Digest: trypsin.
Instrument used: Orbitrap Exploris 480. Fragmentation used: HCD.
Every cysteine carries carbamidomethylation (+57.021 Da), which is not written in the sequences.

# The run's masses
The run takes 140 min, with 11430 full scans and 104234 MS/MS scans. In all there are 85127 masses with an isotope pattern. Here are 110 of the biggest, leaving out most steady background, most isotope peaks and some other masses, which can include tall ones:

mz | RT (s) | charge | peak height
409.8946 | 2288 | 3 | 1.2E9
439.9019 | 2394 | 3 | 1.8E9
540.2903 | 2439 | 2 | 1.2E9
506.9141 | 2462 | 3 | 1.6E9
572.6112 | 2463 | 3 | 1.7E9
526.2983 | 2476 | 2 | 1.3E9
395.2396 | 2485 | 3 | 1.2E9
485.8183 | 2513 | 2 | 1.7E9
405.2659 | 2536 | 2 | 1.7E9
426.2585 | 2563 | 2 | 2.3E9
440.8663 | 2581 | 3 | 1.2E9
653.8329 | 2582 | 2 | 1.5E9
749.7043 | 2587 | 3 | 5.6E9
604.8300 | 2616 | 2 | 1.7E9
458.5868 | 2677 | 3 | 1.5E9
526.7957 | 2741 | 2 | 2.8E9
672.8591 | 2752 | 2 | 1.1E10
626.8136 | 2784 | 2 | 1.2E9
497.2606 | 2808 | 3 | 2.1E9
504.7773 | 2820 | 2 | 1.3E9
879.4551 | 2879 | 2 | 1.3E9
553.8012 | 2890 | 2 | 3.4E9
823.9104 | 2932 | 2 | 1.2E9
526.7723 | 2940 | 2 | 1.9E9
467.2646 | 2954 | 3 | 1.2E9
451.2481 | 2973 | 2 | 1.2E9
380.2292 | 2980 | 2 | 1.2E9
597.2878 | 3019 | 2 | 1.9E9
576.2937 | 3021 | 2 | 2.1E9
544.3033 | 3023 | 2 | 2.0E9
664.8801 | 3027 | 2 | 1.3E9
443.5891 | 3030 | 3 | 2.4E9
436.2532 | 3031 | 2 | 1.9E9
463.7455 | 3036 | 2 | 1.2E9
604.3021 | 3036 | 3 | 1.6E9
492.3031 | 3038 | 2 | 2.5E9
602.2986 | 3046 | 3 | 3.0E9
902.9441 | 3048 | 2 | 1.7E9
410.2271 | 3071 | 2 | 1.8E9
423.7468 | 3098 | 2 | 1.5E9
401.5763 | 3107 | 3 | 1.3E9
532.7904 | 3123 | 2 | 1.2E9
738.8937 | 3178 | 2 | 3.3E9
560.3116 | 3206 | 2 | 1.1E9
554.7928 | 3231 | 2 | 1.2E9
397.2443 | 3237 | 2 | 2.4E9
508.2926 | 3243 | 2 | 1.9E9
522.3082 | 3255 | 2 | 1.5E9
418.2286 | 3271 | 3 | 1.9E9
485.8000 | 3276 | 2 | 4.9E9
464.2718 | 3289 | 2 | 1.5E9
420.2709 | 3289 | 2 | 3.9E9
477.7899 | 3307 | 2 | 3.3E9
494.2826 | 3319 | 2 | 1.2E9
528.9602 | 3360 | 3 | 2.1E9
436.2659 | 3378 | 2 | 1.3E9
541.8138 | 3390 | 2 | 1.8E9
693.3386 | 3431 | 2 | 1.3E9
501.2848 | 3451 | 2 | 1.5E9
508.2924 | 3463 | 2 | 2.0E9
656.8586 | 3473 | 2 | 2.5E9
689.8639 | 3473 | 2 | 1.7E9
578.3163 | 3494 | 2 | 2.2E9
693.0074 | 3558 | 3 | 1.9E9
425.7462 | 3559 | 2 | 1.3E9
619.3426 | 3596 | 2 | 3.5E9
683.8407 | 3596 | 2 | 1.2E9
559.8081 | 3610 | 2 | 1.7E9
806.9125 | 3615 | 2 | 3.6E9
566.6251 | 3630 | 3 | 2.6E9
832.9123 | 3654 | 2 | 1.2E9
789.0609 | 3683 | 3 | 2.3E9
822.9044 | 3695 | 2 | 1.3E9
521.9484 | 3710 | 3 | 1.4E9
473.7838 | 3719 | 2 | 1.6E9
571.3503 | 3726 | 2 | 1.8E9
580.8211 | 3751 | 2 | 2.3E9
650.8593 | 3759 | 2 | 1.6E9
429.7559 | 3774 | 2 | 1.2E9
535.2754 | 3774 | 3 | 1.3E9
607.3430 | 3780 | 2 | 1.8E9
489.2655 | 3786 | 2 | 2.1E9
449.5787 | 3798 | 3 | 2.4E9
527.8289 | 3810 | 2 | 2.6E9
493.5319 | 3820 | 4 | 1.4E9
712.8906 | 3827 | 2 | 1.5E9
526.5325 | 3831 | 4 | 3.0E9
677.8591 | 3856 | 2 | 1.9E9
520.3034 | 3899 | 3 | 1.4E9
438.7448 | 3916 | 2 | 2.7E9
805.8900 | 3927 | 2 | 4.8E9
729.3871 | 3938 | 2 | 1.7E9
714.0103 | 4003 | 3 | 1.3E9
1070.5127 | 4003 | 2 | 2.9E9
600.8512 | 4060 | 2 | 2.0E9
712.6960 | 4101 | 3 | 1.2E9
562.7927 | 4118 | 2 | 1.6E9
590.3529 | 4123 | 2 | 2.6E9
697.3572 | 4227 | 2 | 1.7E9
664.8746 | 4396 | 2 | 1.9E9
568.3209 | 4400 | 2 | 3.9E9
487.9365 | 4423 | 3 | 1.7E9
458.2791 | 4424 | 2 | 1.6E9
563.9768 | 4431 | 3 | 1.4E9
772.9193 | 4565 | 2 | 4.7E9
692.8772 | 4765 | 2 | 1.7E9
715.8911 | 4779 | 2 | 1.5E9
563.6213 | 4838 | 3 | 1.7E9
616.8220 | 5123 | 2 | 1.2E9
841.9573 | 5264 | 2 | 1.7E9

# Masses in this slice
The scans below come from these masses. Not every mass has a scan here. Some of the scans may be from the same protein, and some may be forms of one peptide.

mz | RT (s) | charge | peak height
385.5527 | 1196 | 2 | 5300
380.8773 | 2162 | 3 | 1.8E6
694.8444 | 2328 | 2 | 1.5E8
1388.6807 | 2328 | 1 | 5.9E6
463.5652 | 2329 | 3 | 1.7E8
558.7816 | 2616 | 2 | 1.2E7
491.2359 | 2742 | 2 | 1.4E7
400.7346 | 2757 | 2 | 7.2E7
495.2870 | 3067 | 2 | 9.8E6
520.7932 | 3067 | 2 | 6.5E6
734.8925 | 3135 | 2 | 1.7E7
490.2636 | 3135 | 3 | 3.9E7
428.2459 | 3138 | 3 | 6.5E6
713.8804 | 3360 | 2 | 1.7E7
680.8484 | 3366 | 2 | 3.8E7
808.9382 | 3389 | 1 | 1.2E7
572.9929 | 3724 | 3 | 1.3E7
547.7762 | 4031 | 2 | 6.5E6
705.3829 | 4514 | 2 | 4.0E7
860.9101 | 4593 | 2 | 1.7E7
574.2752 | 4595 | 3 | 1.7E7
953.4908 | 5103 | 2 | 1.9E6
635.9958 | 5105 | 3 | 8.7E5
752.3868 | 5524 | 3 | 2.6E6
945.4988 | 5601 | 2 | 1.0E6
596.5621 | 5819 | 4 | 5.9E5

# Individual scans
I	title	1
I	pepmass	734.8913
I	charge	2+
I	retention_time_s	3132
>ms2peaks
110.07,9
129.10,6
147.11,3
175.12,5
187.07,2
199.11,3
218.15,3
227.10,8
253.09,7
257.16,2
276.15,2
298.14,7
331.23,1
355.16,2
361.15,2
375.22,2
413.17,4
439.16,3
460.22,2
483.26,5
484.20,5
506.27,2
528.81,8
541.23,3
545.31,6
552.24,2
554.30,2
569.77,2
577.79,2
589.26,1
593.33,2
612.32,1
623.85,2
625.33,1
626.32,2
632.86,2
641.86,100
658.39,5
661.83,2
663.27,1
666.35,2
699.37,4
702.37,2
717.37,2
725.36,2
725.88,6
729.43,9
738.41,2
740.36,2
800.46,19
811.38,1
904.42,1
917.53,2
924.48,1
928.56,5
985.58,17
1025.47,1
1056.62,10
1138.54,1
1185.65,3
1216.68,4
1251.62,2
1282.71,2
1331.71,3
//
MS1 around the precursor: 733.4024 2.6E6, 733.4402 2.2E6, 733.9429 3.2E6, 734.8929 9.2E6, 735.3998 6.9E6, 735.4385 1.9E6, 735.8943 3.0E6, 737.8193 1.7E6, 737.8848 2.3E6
Assignments:
m/z 175.12: y1
m/z 187.07: b2
m/z 199.11: internal PE-CO
m/z 227.10: internal PE
m/z 257.16: internal AGK
m/z 298.14: internal PEA
m/z 355.16: internal PEAG
m/z 413.17: b4
m/z 483.26: internal PEAGK
m/z 484.20: b5
m/z 528.81: y11 2+
m/z 541.23: b6
m/z 545.31: y5
m/z 554.30: internal PEAGKA
m/z 593.33: y12 2+
m/z 632.86: y13-H2O 2+
m/z 641.86: y13 2+
m/z 658.39: y6
m/z 699.37: y14 2+
m/z 725.88: parent-H2O 2+
m/z 729.43: y7
m/z 740.36: b8
m/z 800.46: y8
m/z 924.48: b10
m/z 928.56: y9
m/z 985.58: y10
m/z 1056.62: y11
m/z 1185.65: y12
m/z 1282.71: y13
Plausible peptides:
#1 ADPEAGKAALGALER [99%]

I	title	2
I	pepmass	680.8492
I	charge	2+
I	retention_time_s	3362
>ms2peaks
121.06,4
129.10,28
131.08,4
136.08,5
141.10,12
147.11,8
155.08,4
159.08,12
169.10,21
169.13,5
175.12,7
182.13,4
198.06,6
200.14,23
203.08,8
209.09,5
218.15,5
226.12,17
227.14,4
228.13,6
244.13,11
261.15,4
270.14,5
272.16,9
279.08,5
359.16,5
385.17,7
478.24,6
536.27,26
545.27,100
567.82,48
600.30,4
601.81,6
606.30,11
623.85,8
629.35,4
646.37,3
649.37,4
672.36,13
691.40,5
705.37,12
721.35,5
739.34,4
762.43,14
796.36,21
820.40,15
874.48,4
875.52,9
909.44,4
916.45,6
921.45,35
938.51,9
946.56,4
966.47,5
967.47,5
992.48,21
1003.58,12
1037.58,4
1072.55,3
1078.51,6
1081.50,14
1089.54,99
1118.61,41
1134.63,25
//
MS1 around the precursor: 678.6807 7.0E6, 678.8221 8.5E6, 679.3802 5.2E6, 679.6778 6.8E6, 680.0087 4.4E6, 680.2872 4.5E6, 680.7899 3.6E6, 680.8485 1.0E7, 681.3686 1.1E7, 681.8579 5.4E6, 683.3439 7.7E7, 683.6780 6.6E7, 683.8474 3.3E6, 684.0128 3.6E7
Assignments:
m/z 131.08: a2
m/z 141.10: internal PA-CO
m/z 159.08: b2
m/z 169.10: internal PA
m/z 175.12: y1
m/z 200.14: internal VQ-CO
m/z 203.08: internal MA
m/z 228.13: internal VQ
m/z 270.14: internal PAT
m/z 272.16: b3
m/z 385.17: internal PATD
m/z 478.24: y4
m/z 536.27: y10-H2O 2+
m/z 545.27: y10 2+
m/z 601.81: y11 2+
m/z 606.30: y5
m/z 705.37: y6
m/z 820.40: y7
m/z 921.45: y8
m/z 967.47: b10-NH3
m/z 992.48: y9
m/z 1089.54: y10
Plausible peptides:
#1 SAIPATDVQTMAR [99%]

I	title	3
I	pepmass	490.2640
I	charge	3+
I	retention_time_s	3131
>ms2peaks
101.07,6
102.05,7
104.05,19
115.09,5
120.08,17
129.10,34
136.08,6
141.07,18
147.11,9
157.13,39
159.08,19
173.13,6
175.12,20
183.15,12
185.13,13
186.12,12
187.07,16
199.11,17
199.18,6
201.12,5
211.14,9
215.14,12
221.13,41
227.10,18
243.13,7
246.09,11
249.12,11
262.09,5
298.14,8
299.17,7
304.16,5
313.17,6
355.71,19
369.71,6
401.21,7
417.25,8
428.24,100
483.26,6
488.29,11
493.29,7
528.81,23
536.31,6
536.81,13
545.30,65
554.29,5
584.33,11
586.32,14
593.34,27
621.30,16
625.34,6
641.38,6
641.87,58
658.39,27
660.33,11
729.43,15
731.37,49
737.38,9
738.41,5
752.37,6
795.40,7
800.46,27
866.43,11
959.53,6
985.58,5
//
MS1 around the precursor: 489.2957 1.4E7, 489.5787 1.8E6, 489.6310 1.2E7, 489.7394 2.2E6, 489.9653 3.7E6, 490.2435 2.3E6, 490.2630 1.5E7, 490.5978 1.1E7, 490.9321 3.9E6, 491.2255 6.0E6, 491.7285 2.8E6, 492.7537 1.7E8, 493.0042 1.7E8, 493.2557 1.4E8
The same neutral mass as scan 1, at another charge and at about the same time. Recurring here: that scan's y5, y6, y7, y8, y10, y11 2+, y12 2+ and y13 2+.
Assignments:
m/z 102.05: imm. E
m/z 159.08: a2
m/z 175.12: y1
m/z 187.07: b2
m/z 298.14: internal PEA
m/z 304.16: y2
m/z 417.25: y3
m/z 428.24: y13 3+
m/z 483.26: internal PEAGK
m/z 488.29: y4
m/z 493.29: y10 2+
m/z 528.81: y11 2+
m/z 545.30: y5
m/z 554.29: internal PEAGKA
m/z 584.33: y12-H2O 2+
m/z 593.34: y12 2+
m/z 641.87: y13 2+
m/z 658.39: y6
m/z 729.43: y7
m/z 800.46: y8
m/z 985.58: y10
Plausible peptides:
#1 ADPEAGKAALGALER [99%]

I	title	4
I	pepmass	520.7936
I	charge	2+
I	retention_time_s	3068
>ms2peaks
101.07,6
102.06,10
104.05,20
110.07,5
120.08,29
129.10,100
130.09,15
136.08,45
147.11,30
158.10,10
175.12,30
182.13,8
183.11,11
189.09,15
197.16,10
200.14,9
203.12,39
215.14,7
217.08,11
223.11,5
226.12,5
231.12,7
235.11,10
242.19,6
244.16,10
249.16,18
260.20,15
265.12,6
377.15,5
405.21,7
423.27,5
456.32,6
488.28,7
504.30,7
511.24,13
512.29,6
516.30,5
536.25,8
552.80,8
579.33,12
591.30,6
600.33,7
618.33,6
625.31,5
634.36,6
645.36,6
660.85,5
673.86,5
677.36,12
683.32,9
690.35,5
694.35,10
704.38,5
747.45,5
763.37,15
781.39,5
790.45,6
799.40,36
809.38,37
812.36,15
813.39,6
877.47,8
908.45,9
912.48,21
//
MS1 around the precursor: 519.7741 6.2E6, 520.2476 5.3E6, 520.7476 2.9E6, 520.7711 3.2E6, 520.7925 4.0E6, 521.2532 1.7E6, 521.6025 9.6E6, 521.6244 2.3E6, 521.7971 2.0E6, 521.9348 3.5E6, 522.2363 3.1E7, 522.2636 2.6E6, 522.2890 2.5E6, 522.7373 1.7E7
Assignments:
m/z 120.08: imm. F
m/z 129.10: y1-H2O
m/z 130.09: y1-NH3
m/z 136.08: imm. Y
m/z 147.11: y1
m/z 242.19: b2
m/z 260.20: y2
m/z 377.15: internal FND
m/z 618.33: b5
m/z 763.37: b6-H2O
m/z 781.39: b6
m/z 799.40: y6
m/z 912.48: y7
Plausible peptides:
#1 KIFNDYLK [99%]

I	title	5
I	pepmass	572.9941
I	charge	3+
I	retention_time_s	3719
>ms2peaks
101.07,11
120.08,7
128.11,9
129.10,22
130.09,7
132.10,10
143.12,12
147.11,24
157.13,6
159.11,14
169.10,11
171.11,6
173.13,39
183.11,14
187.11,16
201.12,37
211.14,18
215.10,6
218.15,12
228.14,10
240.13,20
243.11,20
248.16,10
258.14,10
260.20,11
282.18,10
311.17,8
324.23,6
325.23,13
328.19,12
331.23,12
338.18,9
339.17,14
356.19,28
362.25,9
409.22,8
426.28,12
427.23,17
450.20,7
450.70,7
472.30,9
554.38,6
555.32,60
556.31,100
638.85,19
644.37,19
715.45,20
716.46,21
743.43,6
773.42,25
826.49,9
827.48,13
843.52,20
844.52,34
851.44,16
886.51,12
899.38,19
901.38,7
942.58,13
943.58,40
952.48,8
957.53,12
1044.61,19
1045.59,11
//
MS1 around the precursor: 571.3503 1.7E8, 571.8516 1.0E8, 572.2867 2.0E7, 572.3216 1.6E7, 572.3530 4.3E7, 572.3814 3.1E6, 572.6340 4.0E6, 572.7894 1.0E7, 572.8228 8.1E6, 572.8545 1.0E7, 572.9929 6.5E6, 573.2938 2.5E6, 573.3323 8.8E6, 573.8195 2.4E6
Assignments:
m/z 120.08: imm. F
m/z 129.10: y1-H2O
m/z 130.09: y1-NH3
m/z 147.11: y1
m/z 211.14: b2
m/z 260.20: y2
m/z 282.18: b3
m/z 331.23: y3
m/z 843.52: y8
m/z 844.52: y8 M+1
Plausible peptides:
#1 LPAFTDDIEAIKAAIK picked at isotope +1 [85%]
#2 something else [15%]

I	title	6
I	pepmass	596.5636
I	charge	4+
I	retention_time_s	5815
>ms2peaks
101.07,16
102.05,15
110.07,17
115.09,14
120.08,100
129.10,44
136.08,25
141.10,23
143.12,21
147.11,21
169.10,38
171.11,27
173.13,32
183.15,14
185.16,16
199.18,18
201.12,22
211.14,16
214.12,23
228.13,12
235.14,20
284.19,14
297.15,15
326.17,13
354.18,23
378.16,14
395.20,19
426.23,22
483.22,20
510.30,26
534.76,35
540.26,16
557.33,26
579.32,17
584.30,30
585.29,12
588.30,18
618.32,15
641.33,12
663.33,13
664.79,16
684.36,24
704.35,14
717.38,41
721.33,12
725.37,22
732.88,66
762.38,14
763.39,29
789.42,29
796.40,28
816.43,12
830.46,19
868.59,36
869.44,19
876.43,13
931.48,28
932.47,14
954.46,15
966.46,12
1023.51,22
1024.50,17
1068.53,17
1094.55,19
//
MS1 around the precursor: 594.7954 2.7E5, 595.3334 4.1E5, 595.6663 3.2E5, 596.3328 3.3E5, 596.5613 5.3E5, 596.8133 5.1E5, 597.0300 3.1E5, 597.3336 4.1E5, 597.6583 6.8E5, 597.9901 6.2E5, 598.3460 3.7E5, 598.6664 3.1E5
Assignments:
m/z 102.05: imm. E
m/z 110.07: imm. H
m/z 120.08: imm. F
m/z 354.18: y6-H2O 2+
m/z 426.23: y3
m/z 534.76: y10 2+
m/z 557.33: b5
m/z 584.30: y11 2+
m/z 684.36: y13 2+
m/z 725.37: y6
m/z 796.40: y7
m/z 954.46: y9
m/z 1068.53: y10
Plausible peptides:
#1 KSLDLPTNFSIVNSAAEAVHNR [90%]

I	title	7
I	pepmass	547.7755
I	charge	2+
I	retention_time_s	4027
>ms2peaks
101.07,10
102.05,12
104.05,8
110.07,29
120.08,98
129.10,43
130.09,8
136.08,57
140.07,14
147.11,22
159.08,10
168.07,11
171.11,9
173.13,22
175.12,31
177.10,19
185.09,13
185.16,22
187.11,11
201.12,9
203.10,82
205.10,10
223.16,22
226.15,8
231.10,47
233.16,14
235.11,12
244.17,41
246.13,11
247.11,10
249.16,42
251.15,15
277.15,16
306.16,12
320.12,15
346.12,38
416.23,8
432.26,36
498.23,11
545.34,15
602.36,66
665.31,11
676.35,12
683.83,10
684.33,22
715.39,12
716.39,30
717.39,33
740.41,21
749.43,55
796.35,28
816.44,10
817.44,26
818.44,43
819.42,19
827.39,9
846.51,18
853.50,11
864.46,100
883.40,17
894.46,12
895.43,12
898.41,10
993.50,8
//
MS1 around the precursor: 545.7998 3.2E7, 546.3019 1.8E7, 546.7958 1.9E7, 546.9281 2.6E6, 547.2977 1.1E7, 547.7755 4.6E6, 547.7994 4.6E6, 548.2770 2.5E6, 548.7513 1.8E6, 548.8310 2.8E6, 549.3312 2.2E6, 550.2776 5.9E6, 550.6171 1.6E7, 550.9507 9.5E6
Assignments:
m/z 102.05: imm. E
m/z 120.08: imm. F
m/z 175.12: y1
m/z 203.10: a2
m/z 231.10: b2
m/z 320.12: internal DFG
m/z 346.12: b3
m/z 432.26: y4
m/z 545.34: y5
m/z 602.36: y6
m/z 749.43: y7
m/z 864.46: y8
m/z 993.50: y9
Plausible peptides:
#1 TEDFGLGSIR [99%]

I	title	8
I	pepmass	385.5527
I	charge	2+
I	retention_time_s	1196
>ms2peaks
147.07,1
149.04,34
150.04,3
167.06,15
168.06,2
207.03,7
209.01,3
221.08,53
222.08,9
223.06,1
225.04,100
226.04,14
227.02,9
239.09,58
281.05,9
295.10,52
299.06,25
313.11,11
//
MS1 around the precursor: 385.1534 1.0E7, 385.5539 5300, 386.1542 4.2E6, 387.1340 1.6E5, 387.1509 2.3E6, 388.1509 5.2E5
Assignments: none
Plausible peptides: unassigned

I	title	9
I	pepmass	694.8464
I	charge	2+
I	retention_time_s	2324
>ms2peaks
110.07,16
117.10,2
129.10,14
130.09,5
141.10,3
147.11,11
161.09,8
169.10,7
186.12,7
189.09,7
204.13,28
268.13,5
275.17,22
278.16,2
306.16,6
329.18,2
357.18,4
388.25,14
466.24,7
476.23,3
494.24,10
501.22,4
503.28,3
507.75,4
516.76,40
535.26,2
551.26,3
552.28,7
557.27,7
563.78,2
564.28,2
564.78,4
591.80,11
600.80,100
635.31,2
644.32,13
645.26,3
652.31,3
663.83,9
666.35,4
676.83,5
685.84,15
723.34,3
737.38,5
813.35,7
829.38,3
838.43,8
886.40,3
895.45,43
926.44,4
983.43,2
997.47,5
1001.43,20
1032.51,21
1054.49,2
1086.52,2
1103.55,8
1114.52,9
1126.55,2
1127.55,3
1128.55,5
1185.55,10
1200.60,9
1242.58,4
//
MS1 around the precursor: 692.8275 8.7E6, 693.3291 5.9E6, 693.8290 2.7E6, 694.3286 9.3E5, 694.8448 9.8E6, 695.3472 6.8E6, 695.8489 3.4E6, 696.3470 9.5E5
Assignments:
m/z 110.07: imm. H
m/z 129.10: y1-H2O
m/z 130.09: y1-NH3
m/z 141.10: internal PA-CO
m/z 147.11: y1
m/z 161.09: a2
m/z 169.10: internal PA
m/z 186.12: y2-H2O
m/z 189.09: b2
m/z 204.13: y2
m/z 268.13: b3-H2O
m/z 275.17: y3
m/z 306.16: internal PAH
m/z 329.18: a4
m/z 357.18: b4
m/z 388.25: y4
m/z 466.24: a5
m/z 476.23: b5-H2O
m/z 494.24: b5
m/z 501.22: b10 2+
m/z 503.28: y5
m/z 507.75: y10-H2O 2+
m/z 516.76: y10 2+
m/z 535.26: internal PAHGTA
m/z 551.26: b6
m/z 552.28: y11 2+
m/z 591.80: y12-H2O 2+
m/z 600.80: y12 2+
m/z 635.31: y13-H2O 2+
m/z 644.32: y13 2+
m/z 652.31: b7
m/z 666.35: y6
m/z 685.84: parent-H2O 2+
m/z 723.34: b8
m/z 737.38: y7
m/z 838.43: y8
m/z 886.40: b9
m/z 895.45: y9
m/z 983.43: b10-H2O
m/z 1001.43: b10
m/z 1032.51: y10
m/z 1086.52: y11-NH3
m/z 1103.55: y11
m/z 1114.52: b11
m/z 1185.55: b12
m/z 1200.60: y12
m/z 1242.58: b13
Plausible peptides:
#1 TSPAHGTAYDIAGK [99%]

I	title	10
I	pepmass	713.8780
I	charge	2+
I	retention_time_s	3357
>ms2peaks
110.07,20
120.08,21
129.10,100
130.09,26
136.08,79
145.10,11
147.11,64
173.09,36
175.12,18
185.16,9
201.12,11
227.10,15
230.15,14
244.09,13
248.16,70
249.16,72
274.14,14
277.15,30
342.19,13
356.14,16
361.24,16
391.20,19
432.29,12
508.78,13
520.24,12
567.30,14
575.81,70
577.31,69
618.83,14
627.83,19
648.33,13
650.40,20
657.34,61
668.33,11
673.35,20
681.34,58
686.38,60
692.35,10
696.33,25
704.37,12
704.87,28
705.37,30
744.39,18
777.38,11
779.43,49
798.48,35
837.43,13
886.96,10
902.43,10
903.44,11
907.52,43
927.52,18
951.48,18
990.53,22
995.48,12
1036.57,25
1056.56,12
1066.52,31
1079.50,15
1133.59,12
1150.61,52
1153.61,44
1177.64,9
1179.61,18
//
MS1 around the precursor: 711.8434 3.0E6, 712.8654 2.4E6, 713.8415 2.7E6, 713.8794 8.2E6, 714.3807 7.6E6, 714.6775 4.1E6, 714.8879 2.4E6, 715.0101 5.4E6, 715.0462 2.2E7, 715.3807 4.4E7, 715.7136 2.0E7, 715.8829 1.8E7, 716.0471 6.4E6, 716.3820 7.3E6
Assignments:
m/z 120.08: imm. F
m/z 129.10: y1-H2O
m/z 130.09: y1-NH3
m/z 136.08: imm. Y
m/z 147.11: y1
m/z 230.15: y2-H2O
m/z 244.09: internal NE
m/z 248.16: y2
m/z 249.16: a2
m/z 277.15: b2
m/z 361.24: y3
m/z 391.20: b3
m/z 432.29: y4
m/z 520.24: b4
m/z 567.30: y10-NH3 2+
m/z 575.81: y10 2+
m/z 648.33: b5
m/z 657.34: y11 2+
m/z 704.87: parent-H2O 2+
m/z 705.37: parent-NH3 2+
m/z 777.38: b6
m/z 779.43: y7
m/z 907.52: y8
m/z 995.48: b8
m/z 1036.57: y9
m/z 1066.52: b9
m/z 1133.59: y10-NH3
m/z 1150.61: y10
m/z 1179.61: b10
Plausible peptides:
#1 LYNEKEFAALTK [90%]
Likely co-fragmented peptide: TATPEEPDQVVIK (2+, m/z 713.88): b2 173.09, b3 274.14, y7 798.48, y8 927.52, y9 1056.56, y10 1153.61

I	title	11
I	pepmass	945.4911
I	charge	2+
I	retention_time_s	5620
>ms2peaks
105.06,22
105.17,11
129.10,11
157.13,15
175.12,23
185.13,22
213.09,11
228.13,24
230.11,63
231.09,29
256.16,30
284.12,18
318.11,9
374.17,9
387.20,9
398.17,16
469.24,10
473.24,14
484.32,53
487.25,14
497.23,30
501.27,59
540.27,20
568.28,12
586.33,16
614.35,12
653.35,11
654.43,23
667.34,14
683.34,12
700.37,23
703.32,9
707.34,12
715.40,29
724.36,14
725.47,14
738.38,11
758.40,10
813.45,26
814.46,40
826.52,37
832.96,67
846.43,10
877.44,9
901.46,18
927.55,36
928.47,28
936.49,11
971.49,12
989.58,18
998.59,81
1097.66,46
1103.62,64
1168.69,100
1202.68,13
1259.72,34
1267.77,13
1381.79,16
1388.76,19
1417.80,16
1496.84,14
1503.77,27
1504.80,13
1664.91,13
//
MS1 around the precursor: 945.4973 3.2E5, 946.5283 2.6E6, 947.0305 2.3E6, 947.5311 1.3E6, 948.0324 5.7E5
Assignments:
m/z 157.13: a2
m/z 175.12: y1
m/z 185.13: b2
m/z 230.11: internal TAG
m/z 256.16: b3
m/z 318.11: internal AMD
m/z 387.20: b4
m/z 484.32: y4
m/z 654.43: y6
m/z 725.47: y7
m/z 826.52: y8
m/z 901.46: y17-NH3 2+
m/z 936.49: parent-H2O 2+
m/z 989.58: y9
m/z 1103.62: y10
m/z 1202.68: y11
m/z 1259.72: y12
m/z 1388.76: y13
m/z 1503.77: y14
Plausible peptides:
#1 ALAMDEGVNYTAGLPVIR [99%]

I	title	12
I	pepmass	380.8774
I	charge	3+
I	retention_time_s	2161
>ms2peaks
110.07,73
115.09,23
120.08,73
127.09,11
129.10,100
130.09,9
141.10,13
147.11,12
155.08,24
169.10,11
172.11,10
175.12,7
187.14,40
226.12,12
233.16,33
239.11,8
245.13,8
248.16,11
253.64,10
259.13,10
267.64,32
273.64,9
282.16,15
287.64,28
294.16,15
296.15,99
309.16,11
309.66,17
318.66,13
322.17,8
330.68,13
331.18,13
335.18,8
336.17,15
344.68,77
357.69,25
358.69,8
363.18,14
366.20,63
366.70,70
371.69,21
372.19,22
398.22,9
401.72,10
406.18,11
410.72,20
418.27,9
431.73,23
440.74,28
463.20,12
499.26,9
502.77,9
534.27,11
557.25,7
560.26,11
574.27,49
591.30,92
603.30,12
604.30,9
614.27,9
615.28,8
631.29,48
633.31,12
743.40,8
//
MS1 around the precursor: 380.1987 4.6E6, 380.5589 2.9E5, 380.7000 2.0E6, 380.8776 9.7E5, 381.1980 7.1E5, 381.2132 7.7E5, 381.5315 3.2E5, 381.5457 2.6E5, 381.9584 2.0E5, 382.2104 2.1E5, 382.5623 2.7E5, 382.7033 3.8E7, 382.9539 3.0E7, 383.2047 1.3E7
Assignments:
m/z 110.07: imm. H
m/z 120.08: imm. F
m/z 129.10: y1-H2O
m/z 130.09: y1-NH3
m/z 147.11: y1
m/z 233.16: a2
m/z 248.16: y2
m/z 294.16: y8 3+
m/z 398.22: b3
m/z 418.27: y4
m/z 431.73: y8-H2O 2+
m/z 440.74: y8 2+
m/z 743.40: y7
Plausible peptides:
#1 FIHTSHGITK [99%]

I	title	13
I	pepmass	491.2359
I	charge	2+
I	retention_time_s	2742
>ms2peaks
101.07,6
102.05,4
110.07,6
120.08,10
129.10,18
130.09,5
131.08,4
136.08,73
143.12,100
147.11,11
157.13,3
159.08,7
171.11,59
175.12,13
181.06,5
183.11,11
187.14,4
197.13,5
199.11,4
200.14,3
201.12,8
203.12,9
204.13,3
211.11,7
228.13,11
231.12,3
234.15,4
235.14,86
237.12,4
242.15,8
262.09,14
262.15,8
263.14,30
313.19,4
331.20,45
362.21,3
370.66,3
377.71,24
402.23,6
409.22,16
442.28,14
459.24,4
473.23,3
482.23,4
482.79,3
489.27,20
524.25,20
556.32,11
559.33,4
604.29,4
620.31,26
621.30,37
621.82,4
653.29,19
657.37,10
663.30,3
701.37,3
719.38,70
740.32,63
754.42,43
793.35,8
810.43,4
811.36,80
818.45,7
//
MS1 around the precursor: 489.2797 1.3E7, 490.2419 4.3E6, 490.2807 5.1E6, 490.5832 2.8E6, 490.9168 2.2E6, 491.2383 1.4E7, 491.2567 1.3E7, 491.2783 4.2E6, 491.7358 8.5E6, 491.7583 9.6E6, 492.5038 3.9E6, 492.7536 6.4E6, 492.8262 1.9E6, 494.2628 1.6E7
Assignments:
m/z 102.05: imm. E
m/z 120.08: imm. F
m/z 143.12: a2
m/z 171.11: b2
m/z 175.12: y1
m/z 242.15: b3
m/z 370.66: y6 2+
m/z 409.22: y3
m/z 482.23: parent-H2O 2+
m/z 524.25: y4
m/z 653.29: y5
m/z 740.32: y6
m/z 793.35: y7-H2O
m/z 811.36: y7
Plausible peptides:
#1 GLASEDSFR [99%]
Likely co-fragmented peptide: YVVMSAPSK (2+, m/z 491.26): y1 147.11, y2 234.15, b2 263.14, y3 331.20, b3 362.21, y4 402.23, y5 489.27, y6 620.31, y7 719.38, y8 818.45

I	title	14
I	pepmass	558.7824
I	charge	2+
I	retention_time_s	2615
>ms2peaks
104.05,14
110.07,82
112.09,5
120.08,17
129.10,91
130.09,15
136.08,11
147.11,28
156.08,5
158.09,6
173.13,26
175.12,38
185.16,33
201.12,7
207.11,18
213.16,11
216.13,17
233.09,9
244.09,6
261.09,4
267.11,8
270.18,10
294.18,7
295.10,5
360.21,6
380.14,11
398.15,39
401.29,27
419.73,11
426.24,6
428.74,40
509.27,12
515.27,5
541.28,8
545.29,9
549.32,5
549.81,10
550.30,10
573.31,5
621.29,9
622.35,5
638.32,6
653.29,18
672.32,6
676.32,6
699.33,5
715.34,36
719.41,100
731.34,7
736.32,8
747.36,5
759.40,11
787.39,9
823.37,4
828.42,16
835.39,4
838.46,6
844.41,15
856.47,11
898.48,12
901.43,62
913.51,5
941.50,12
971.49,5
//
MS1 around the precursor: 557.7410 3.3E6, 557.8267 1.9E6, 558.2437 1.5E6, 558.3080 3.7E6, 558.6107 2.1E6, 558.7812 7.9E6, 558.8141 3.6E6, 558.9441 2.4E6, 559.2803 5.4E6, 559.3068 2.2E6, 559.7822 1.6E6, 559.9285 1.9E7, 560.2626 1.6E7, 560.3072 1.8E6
Assignments:
m/z 104.05: imm. M
m/z 110.07: imm. H
m/z 120.08: imm. F
m/z 129.10: y1-H2O
m/z 130.09: y1-NH3
m/z 147.11: y1
m/z 233.09: a2
m/z 261.09: b2
m/z 294.18: y2
m/z 360.21: y6 2+
m/z 380.14: b3-H2O
m/z 398.15: b3
m/z 419.73: y7-H2O 2+
m/z 426.24: internal PLSQ
m/z 428.74: y7 2+
m/z 509.27: y4
m/z 573.31: internal PLSQF
m/z 622.35: y5
m/z 719.41: y6
m/z 823.37: b7
m/z 838.46: y7-H2O
m/z 856.47: y7
Plausible peptides:
#1 MEHPLSQFK [85%]
#2 something else [15%]

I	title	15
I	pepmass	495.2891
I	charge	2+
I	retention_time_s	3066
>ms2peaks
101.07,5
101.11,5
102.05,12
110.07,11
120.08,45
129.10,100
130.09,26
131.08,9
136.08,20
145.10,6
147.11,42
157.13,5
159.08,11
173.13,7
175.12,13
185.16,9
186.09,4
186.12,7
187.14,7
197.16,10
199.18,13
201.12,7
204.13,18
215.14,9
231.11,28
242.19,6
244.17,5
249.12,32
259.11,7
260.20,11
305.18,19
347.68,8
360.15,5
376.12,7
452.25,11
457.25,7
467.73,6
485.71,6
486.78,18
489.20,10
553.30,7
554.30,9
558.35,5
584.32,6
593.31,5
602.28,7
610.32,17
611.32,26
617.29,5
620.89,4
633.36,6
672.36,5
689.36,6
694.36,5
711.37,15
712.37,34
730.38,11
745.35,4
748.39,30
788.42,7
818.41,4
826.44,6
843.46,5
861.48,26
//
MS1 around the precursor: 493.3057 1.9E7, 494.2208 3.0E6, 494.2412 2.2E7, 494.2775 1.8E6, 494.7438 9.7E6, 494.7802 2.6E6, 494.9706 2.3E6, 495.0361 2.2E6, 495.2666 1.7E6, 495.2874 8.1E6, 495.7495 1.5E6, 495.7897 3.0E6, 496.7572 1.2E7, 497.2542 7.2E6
Assignments:
m/z 101.11: a1
m/z 102.05: imm. E
m/z 129.10: y1-H2O
m/z 130.09: y1-NH3
m/z 147.11: y1
m/z 242.19: b2
m/z 260.20: y2
m/z 376.12: internal DEM
m/z 486.78: parent-NH3 2+
m/z 489.20: internal IDEM
m/z 617.29: b5
m/z 633.36: y5
m/z 712.37: b6-H2O
m/z 730.38: b6
m/z 748.39: y6
m/z 826.44: b7-NH3
m/z 843.46: b7
m/z 861.48: y7
Plausible peptides:
#1 KIDEMLLK [98%]
Likely co-fragmented peptide: EFTGTFTGK (2+, m/z 494.24): y2 204.13, y3 305.18, y4 452.25, y5 553.30, y6 610.32, y7 711.37

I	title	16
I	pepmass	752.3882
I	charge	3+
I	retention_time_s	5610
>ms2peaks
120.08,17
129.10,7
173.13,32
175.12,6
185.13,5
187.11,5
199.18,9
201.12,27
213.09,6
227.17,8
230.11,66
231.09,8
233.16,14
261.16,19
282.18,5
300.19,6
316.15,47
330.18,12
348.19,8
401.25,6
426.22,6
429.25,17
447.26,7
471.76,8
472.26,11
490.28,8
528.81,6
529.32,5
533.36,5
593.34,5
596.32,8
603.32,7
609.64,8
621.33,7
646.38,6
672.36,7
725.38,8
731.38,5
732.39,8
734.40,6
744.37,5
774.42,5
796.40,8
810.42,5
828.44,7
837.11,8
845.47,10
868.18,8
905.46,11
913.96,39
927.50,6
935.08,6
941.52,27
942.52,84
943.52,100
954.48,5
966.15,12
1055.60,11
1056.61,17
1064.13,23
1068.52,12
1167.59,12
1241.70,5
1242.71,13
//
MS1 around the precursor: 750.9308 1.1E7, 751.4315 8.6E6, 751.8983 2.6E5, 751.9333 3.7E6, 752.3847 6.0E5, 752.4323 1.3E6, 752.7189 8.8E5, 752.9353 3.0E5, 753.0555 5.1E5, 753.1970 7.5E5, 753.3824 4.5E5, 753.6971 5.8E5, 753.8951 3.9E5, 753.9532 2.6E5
Compared with scan 6, this peptide measures about 128.08 Da lighter. The peaks in common include that scan's y3, y6, y7, y9 and y10.
Assignments:
m/z 120.08: imm. F
m/z 173.13: a2
m/z 175.12: y1
m/z 201.12: b2
m/z 230.11: internal SAA
m/z 282.18: internal SIV-H2O
m/z 300.19: internal SIV
m/z 316.15: b3
m/z 330.18: internal FSI-H2O
m/z 348.19: internal FSI
m/z 426.22: y3
m/z 447.26: internal FSIV
m/z 596.32: y5
m/z 725.38: y6
m/z 796.40: y7
m/z 905.46: y17-NH3 2+
m/z 913.96: y17 2+
m/z 954.48: y9
m/z 1068.52: y10
m/z 1167.59: y11
Plausible peptides:
#1 SLDLPTNFSIVNSAAEAVHNR [99%]

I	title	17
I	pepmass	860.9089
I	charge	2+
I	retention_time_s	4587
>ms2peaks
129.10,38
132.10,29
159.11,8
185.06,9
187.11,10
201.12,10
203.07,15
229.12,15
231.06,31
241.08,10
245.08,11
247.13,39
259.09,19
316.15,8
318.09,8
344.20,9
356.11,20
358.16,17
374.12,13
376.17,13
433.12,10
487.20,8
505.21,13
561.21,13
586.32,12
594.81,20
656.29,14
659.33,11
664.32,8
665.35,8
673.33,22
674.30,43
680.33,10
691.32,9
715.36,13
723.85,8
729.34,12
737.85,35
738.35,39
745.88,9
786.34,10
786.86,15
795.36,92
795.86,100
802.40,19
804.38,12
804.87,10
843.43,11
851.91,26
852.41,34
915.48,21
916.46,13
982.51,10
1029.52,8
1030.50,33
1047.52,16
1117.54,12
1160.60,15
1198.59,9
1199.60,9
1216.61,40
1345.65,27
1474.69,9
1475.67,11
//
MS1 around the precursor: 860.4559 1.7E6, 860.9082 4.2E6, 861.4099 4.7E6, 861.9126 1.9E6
Assignments:
m/z 132.10: y1
m/z 159.11: internal SV-CO
m/z 187.11: internal SV
m/z 203.07: a2
m/z 229.12: y2-H2O
m/z 231.06: b2
m/z 241.08: internal EE-H2O
m/z 245.08: internal ED
m/z 247.13: y2
m/z 259.09: internal EE
m/z 316.15: internal LDS
m/z 318.09: b3
m/z 356.11: internal EED-H2O
m/z 358.16: y3-H2O
m/z 374.12: internal EED
m/z 376.17: y3
m/z 433.12: b4
m/z 487.20: y4-H2O
m/z 505.21: y4
m/z 561.21: b5
m/z 656.29: b6-H2O
m/z 664.32: b12-H2O 2+
m/z 673.33: b12 2+
m/z 674.30: b6
m/z 691.32: y6
m/z 729.34: b13-NH3 2+
m/z 737.85: b13 2+
m/z 738.35: b13 2+ M+1
m/z 745.88: y13 2+
m/z 795.36: b14 2+
m/z 795.86: b14 2+ M+1
m/z 802.40: b7
m/z 851.91: parent-H2O 2+
m/z 852.41: parent-H2O 2+ M+1
m/z 915.48: b8
m/z 1029.52: y9-H2O
m/z 1030.50: b9
m/z 1047.52: y9
m/z 1117.54: b10
m/z 1160.60: y10
m/z 1198.59: b11-H2O
m/z 1199.60: b11-H2O M+1
m/z 1216.61: b11
m/z 1345.65: b12
m/z 1474.69: b13
Plausible peptides:
#1 DDSDKLKLDSVEEDL [99%]

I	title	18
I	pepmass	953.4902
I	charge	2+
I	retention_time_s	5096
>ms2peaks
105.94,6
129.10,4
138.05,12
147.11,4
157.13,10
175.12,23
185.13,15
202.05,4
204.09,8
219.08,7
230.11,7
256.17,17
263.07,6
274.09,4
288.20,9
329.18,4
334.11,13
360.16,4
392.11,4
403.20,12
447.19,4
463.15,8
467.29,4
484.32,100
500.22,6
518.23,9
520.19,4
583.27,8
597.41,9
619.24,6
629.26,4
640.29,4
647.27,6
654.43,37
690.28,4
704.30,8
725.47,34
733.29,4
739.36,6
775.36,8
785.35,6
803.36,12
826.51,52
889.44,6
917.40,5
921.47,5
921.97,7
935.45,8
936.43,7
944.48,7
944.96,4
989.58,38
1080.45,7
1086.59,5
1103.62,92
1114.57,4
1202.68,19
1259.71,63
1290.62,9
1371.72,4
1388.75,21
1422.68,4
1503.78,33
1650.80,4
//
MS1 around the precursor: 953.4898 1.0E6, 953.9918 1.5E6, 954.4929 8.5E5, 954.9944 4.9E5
Against scan 11, the neutral mass is about 16.00 Da heavier. Recurring here: that scan's y7, y8, y9, y10, y11, y12, y13 and y14. Moved by the same mass: scan 11's b4 to 403.20.
Assignments:
m/z 157.13: a2
m/z 175.12: y1
m/z 185.13: b2
m/z 219.08: internal AM[Oxidation]
m/z 230.11: internal TAG
m/z 256.17: b3
m/z 263.07: internal M[Oxidation]D
m/z 288.20: y2
m/z 334.11: internal AM[Oxidation]D
m/z 403.20: b4
m/z 447.19: internal LAM[Oxidation]D
m/z 463.15: internal AM[Oxidation]DE
m/z 484.32: y4
m/z 500.22: b5-H2O
m/z 518.23: b5
m/z 583.27: b6-CH4SO
m/z 597.41: y5
m/z 629.26: b6-H2O
m/z 647.27: b6
m/z 654.43: y6
m/z 704.30: b7
m/z 725.47: y7
m/z 739.36: b8-CH4SO
m/z 775.36: a8
m/z 785.35: b8-H2O
m/z 803.36: b8
m/z 826.51: y8
m/z 917.40: b9
m/z 944.48: parent-H2O 2+
m/z 989.58: y9
m/z 1086.59: y10-NH3
m/z 1103.62: y10
m/z 1202.68: y11
m/z 1259.71: y12
m/z 1371.72: y13-NH3
m/z 1388.75: y13
m/z 1503.78: y14
m/z 1650.80: y15
Plausible peptides:
#1 ALAM[Oxidation]DEGVNYTAGLPVIR [99%]

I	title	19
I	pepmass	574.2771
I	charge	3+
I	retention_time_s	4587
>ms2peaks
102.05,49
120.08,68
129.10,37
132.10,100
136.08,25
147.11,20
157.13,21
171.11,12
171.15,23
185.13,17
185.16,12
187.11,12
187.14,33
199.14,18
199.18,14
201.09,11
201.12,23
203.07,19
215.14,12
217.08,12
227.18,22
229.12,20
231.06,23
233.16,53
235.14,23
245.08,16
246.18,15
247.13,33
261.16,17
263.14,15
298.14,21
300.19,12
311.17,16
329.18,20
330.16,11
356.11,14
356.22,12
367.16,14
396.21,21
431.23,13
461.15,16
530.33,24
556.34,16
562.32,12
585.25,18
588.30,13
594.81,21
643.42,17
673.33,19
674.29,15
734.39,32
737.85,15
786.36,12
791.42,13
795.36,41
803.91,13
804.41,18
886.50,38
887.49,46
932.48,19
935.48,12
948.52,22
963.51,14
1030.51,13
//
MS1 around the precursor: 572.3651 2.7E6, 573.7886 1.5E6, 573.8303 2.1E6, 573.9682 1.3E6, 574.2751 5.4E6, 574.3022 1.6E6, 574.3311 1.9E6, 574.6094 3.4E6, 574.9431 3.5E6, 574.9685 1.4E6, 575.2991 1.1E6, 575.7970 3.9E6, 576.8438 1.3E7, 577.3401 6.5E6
The same neutral mass as scan 17, at another charge and at about the same time. Shared peaks include scan 17's b2, b6, b9, b12 2+, b13 2+, b14 2+, y1 and y2.
Assignments:
m/z 102.05: imm. E
m/z 132.10: y1
m/z 203.07: a2
m/z 229.12: y2-H2O
m/z 231.06: b2
m/z 247.13: y2
m/z 673.33: b12 2+
m/z 674.29: b6
m/z 737.85: b13 2+
m/z 786.36: b14-H2O 2+
m/z 795.36: b14 2+
m/z 1030.51: b9
Plausible peptides:
#1 DDSDKLKLDSVEEDL [90%]

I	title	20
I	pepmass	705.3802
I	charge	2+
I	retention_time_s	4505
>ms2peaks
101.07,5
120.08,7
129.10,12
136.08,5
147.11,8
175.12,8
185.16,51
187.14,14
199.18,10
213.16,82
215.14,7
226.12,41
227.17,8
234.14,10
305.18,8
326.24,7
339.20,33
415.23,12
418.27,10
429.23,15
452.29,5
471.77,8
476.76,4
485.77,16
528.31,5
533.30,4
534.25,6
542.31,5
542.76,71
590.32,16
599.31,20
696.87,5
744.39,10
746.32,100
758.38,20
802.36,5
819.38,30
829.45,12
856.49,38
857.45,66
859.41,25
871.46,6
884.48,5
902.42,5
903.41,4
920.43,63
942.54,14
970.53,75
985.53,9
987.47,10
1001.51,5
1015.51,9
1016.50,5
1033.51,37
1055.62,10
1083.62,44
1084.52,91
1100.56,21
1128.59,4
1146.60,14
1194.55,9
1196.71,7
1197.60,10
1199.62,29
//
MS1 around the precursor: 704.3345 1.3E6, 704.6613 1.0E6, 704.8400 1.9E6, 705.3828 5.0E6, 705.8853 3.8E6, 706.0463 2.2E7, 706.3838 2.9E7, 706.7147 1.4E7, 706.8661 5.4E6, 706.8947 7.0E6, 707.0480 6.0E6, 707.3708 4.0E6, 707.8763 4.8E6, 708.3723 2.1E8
Assignments:
m/z 101.07: imm. Q
m/z 175.12: y1
m/z 185.16: a2
m/z 213.16: b2
m/z 326.24: b3
m/z 339.20: internal LPQ
m/z 452.29: internal ILPQ
m/z 534.25: y10-NH3 2+
m/z 542.76: y10 2+
m/z 599.31: y11 2+
m/z 696.87: parent-NH3 2+
m/z 746.32: y7
m/z 859.41: y8
m/z 987.47: y9
m/z 1084.52: y10
m/z 1197.60: y11
Plausible peptides:
#1 VILPQLPGCEAGR [99%]
Likely co-fragmented peptide: LDRNTTGVLLLTNDGDLASK (3+, m/z 706.05): y1 147.11, y2 234.14, y3 305.18, y4 418.27, y6 590.32, b7 758.38, y8 819.38, b8 857.45, y9 920.43, b9 970.53, y10 1033.51, b10 1083.62, y11 1146.60

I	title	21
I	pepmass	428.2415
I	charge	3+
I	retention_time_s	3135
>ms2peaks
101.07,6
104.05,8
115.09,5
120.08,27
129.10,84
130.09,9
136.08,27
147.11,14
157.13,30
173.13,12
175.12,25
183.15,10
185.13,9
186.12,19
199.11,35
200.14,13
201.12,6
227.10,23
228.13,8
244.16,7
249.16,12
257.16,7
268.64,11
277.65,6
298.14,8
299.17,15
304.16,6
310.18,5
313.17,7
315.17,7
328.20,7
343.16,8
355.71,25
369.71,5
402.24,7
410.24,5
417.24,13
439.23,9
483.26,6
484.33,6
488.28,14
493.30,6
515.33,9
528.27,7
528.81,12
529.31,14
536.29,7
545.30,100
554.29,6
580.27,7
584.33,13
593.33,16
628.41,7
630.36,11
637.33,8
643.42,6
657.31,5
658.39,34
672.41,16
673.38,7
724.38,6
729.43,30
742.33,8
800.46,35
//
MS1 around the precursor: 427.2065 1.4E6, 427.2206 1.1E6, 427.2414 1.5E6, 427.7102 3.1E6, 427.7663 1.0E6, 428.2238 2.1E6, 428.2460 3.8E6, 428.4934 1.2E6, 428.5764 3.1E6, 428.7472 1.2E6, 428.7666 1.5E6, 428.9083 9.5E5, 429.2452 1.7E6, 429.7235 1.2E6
Relative to scan 1, the neutral mass is about 186.07 Da lighter. The peaks in common include scan 1's y1, y5, y6, y7, y8, y11 2+ and y12 2+. Shifted by that mass: scan 1's b4 to 227.10 (b2 here), b5 to 298.14 (b3 here), b8 to 554.29 (b6 here).
Assignments:
m/z 157.13: internal AL-CO
m/z 175.12: y1
m/z 185.13: internal AL
m/z 186.12: internal GK
m/z 199.11: a2
m/z 200.14: internal KA
m/z 227.10: b2
m/z 257.16: internal AGK
m/z 268.64: b6-H2O 2+
m/z 277.65: b6 2+
m/z 298.14: b3
m/z 304.16: y2
m/z 313.17: b7 2+
m/z 328.20: internal AGKA
m/z 369.71: b8 2+
m/z 417.24: y3
m/z 483.26: b5
m/z 488.28: y4
m/z 493.30: y10 2+
m/z 528.27: y5-NH3
m/z 528.81: y11 2+
m/z 529.31: y11 2+ M+1
m/z 545.30: y5
m/z 554.29: b6
m/z 584.33: y12-H2O 2+
m/z 593.33: y12 2+
m/z 658.39: y6
m/z 729.43: y7
m/z 800.46: y8
Plausible peptides:
#1 PEAGKAALGALER [99%]

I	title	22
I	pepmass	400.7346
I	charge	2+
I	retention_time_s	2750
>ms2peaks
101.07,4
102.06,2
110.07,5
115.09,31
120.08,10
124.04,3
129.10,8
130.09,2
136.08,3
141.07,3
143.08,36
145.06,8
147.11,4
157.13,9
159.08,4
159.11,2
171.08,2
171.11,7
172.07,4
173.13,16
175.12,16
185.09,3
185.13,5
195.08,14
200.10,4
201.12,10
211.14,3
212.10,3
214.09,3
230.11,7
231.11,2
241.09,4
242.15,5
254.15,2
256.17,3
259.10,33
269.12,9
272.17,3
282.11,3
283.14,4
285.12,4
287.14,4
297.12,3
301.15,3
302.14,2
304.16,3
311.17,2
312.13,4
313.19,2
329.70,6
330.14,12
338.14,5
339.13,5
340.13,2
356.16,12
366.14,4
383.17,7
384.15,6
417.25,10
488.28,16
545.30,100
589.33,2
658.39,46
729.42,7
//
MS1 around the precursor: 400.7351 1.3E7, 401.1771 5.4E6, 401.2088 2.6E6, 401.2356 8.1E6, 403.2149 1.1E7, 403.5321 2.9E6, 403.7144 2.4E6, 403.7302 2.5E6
Against scan 21, this peptide measures about 482.25 Da lighter. Recurring here: scan 21's y1, y2, y3, y4, y5, y6 and y7.
Assignments:
m/z 102.06: imm. E
m/z 115.09: a2
m/z 143.08: b2
m/z 157.13: internal AL-CO
m/z 171.11: internal LG
m/z 175.12: y1
m/z 185.13: internal AL
m/z 242.15: internal ALG
m/z 256.17: b3
m/z 287.14: y2-NH3
m/z 304.16: y2
m/z 313.19: b4
m/z 329.70: y6 2+
m/z 417.25: y3
m/z 488.28: y4
m/z 545.30: y5
m/z 658.39: y6
m/z 729.42: y7
Plausible peptides:
#1 AALGALER [99%]

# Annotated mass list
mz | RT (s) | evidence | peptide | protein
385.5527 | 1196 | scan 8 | unlabelled | -
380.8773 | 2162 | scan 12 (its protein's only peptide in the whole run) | FIHTSHGITK | N-glycosyltransferase (A0A6N2UTW8) (rests on one peptide)
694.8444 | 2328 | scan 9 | TSPAHGTAYDIAGK | pdxA
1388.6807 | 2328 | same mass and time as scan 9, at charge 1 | TSPAHGTAYDIAGK | pdxA
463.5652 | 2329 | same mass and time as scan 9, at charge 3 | TSPAHGTAYDIAGK | pdxA
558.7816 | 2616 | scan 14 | MEHPLSQFK | NADH pyrophosphatase (A0A6N2V023)
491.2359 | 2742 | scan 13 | GLASEDSFR | a variant or close relative of pdxA
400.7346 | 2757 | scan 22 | AALGALER | pdxA
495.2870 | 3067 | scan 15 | KIDEMLLK | TlpA family protein disulfide reductase (A0A412P7S6)
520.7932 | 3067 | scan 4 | KIFNDYLK | Bifunctional phosphatase/peptidyl-prolyl cis-trans isomerase (A0A6N2WLJ8)
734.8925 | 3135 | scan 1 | ADPEAGKAALGALER | pdxA
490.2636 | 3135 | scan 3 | ADPEAGKAALGALER | pdxA
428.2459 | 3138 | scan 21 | PEAGKAALGALER | pdxA
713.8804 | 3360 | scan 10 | LYNEKEFAALTK | TlpA family protein disulfide reductase (A0A412P7S6)
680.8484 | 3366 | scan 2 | SAIPATDVQTMAR | Bifunctional phosphatase/peptidyl-prolyl cis-trans isomerase (A0A6N2WLJ8)
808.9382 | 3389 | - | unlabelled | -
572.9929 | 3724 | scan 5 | LPAFTDDIEAIKAAIK picked at isotope +1 | -
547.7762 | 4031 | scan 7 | TEDFGLGSIR | NADH pyrophosphatase (A0A6N2V023)
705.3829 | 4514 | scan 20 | VILPQLPGCEAGR | Bifunctional phosphatase/peptidyl-prolyl cis-trans isomerase (A0A6N2WLJ8)
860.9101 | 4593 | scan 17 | DDSDKLKLDSVEEDL | pdxA
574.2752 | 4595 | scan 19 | DDSDKLKLDSVEEDL | pdxA
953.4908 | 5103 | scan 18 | ALAM[Oxidation]DEGVNYTAGLPVIR | pdxA
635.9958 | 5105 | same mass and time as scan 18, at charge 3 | ALAM[Oxidation]DEGVNYTAGLPVIR | pdxA
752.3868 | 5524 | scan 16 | SLDLPTNFSIVNSAAEAVHNR | pdxA
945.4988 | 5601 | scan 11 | ALAMDEGVNYTAGLPVIR | pdxA
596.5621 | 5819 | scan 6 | KSLDLPTNFSIVNSAAEAVHNR | pdxA

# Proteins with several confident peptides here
- Scans 1, 3, 6, 9, 11, 13, 16, 17, 18, 19, 21 and 22: 9 peptides of 4-hydroxythreonine-4-phosphate dehydrogenase PdxA (pdxA, A0A415A8P8, Bacteroides intestinalis) or of its close relatives.
- Scans 2, 4 and 20: 3 peptides of Bifunctional phosphatase/peptidyl-prolyl cis-trans isomerase (BILFYP9_03333, A0A6N2WLJ8, Bacteroides intestinalis). These scans cover residues 83-95, 123-130 and 161-173 of its 261 residues.
- Scans 7 and 14: 2 peptides of NADH pyrophosphatase (nudC_1, A0A6N2V023, Bacteroides intestinalis). These scans cover residues 1-9 and 154-163 of its 175 residues.
- Scans 10 and 15: 2 peptides of TlpA family protein disulfide reductase (DWX27_12940, A0A412P7S6, Bacteroides intestinalis). These scans cover residues 159-178 of its 179 residues.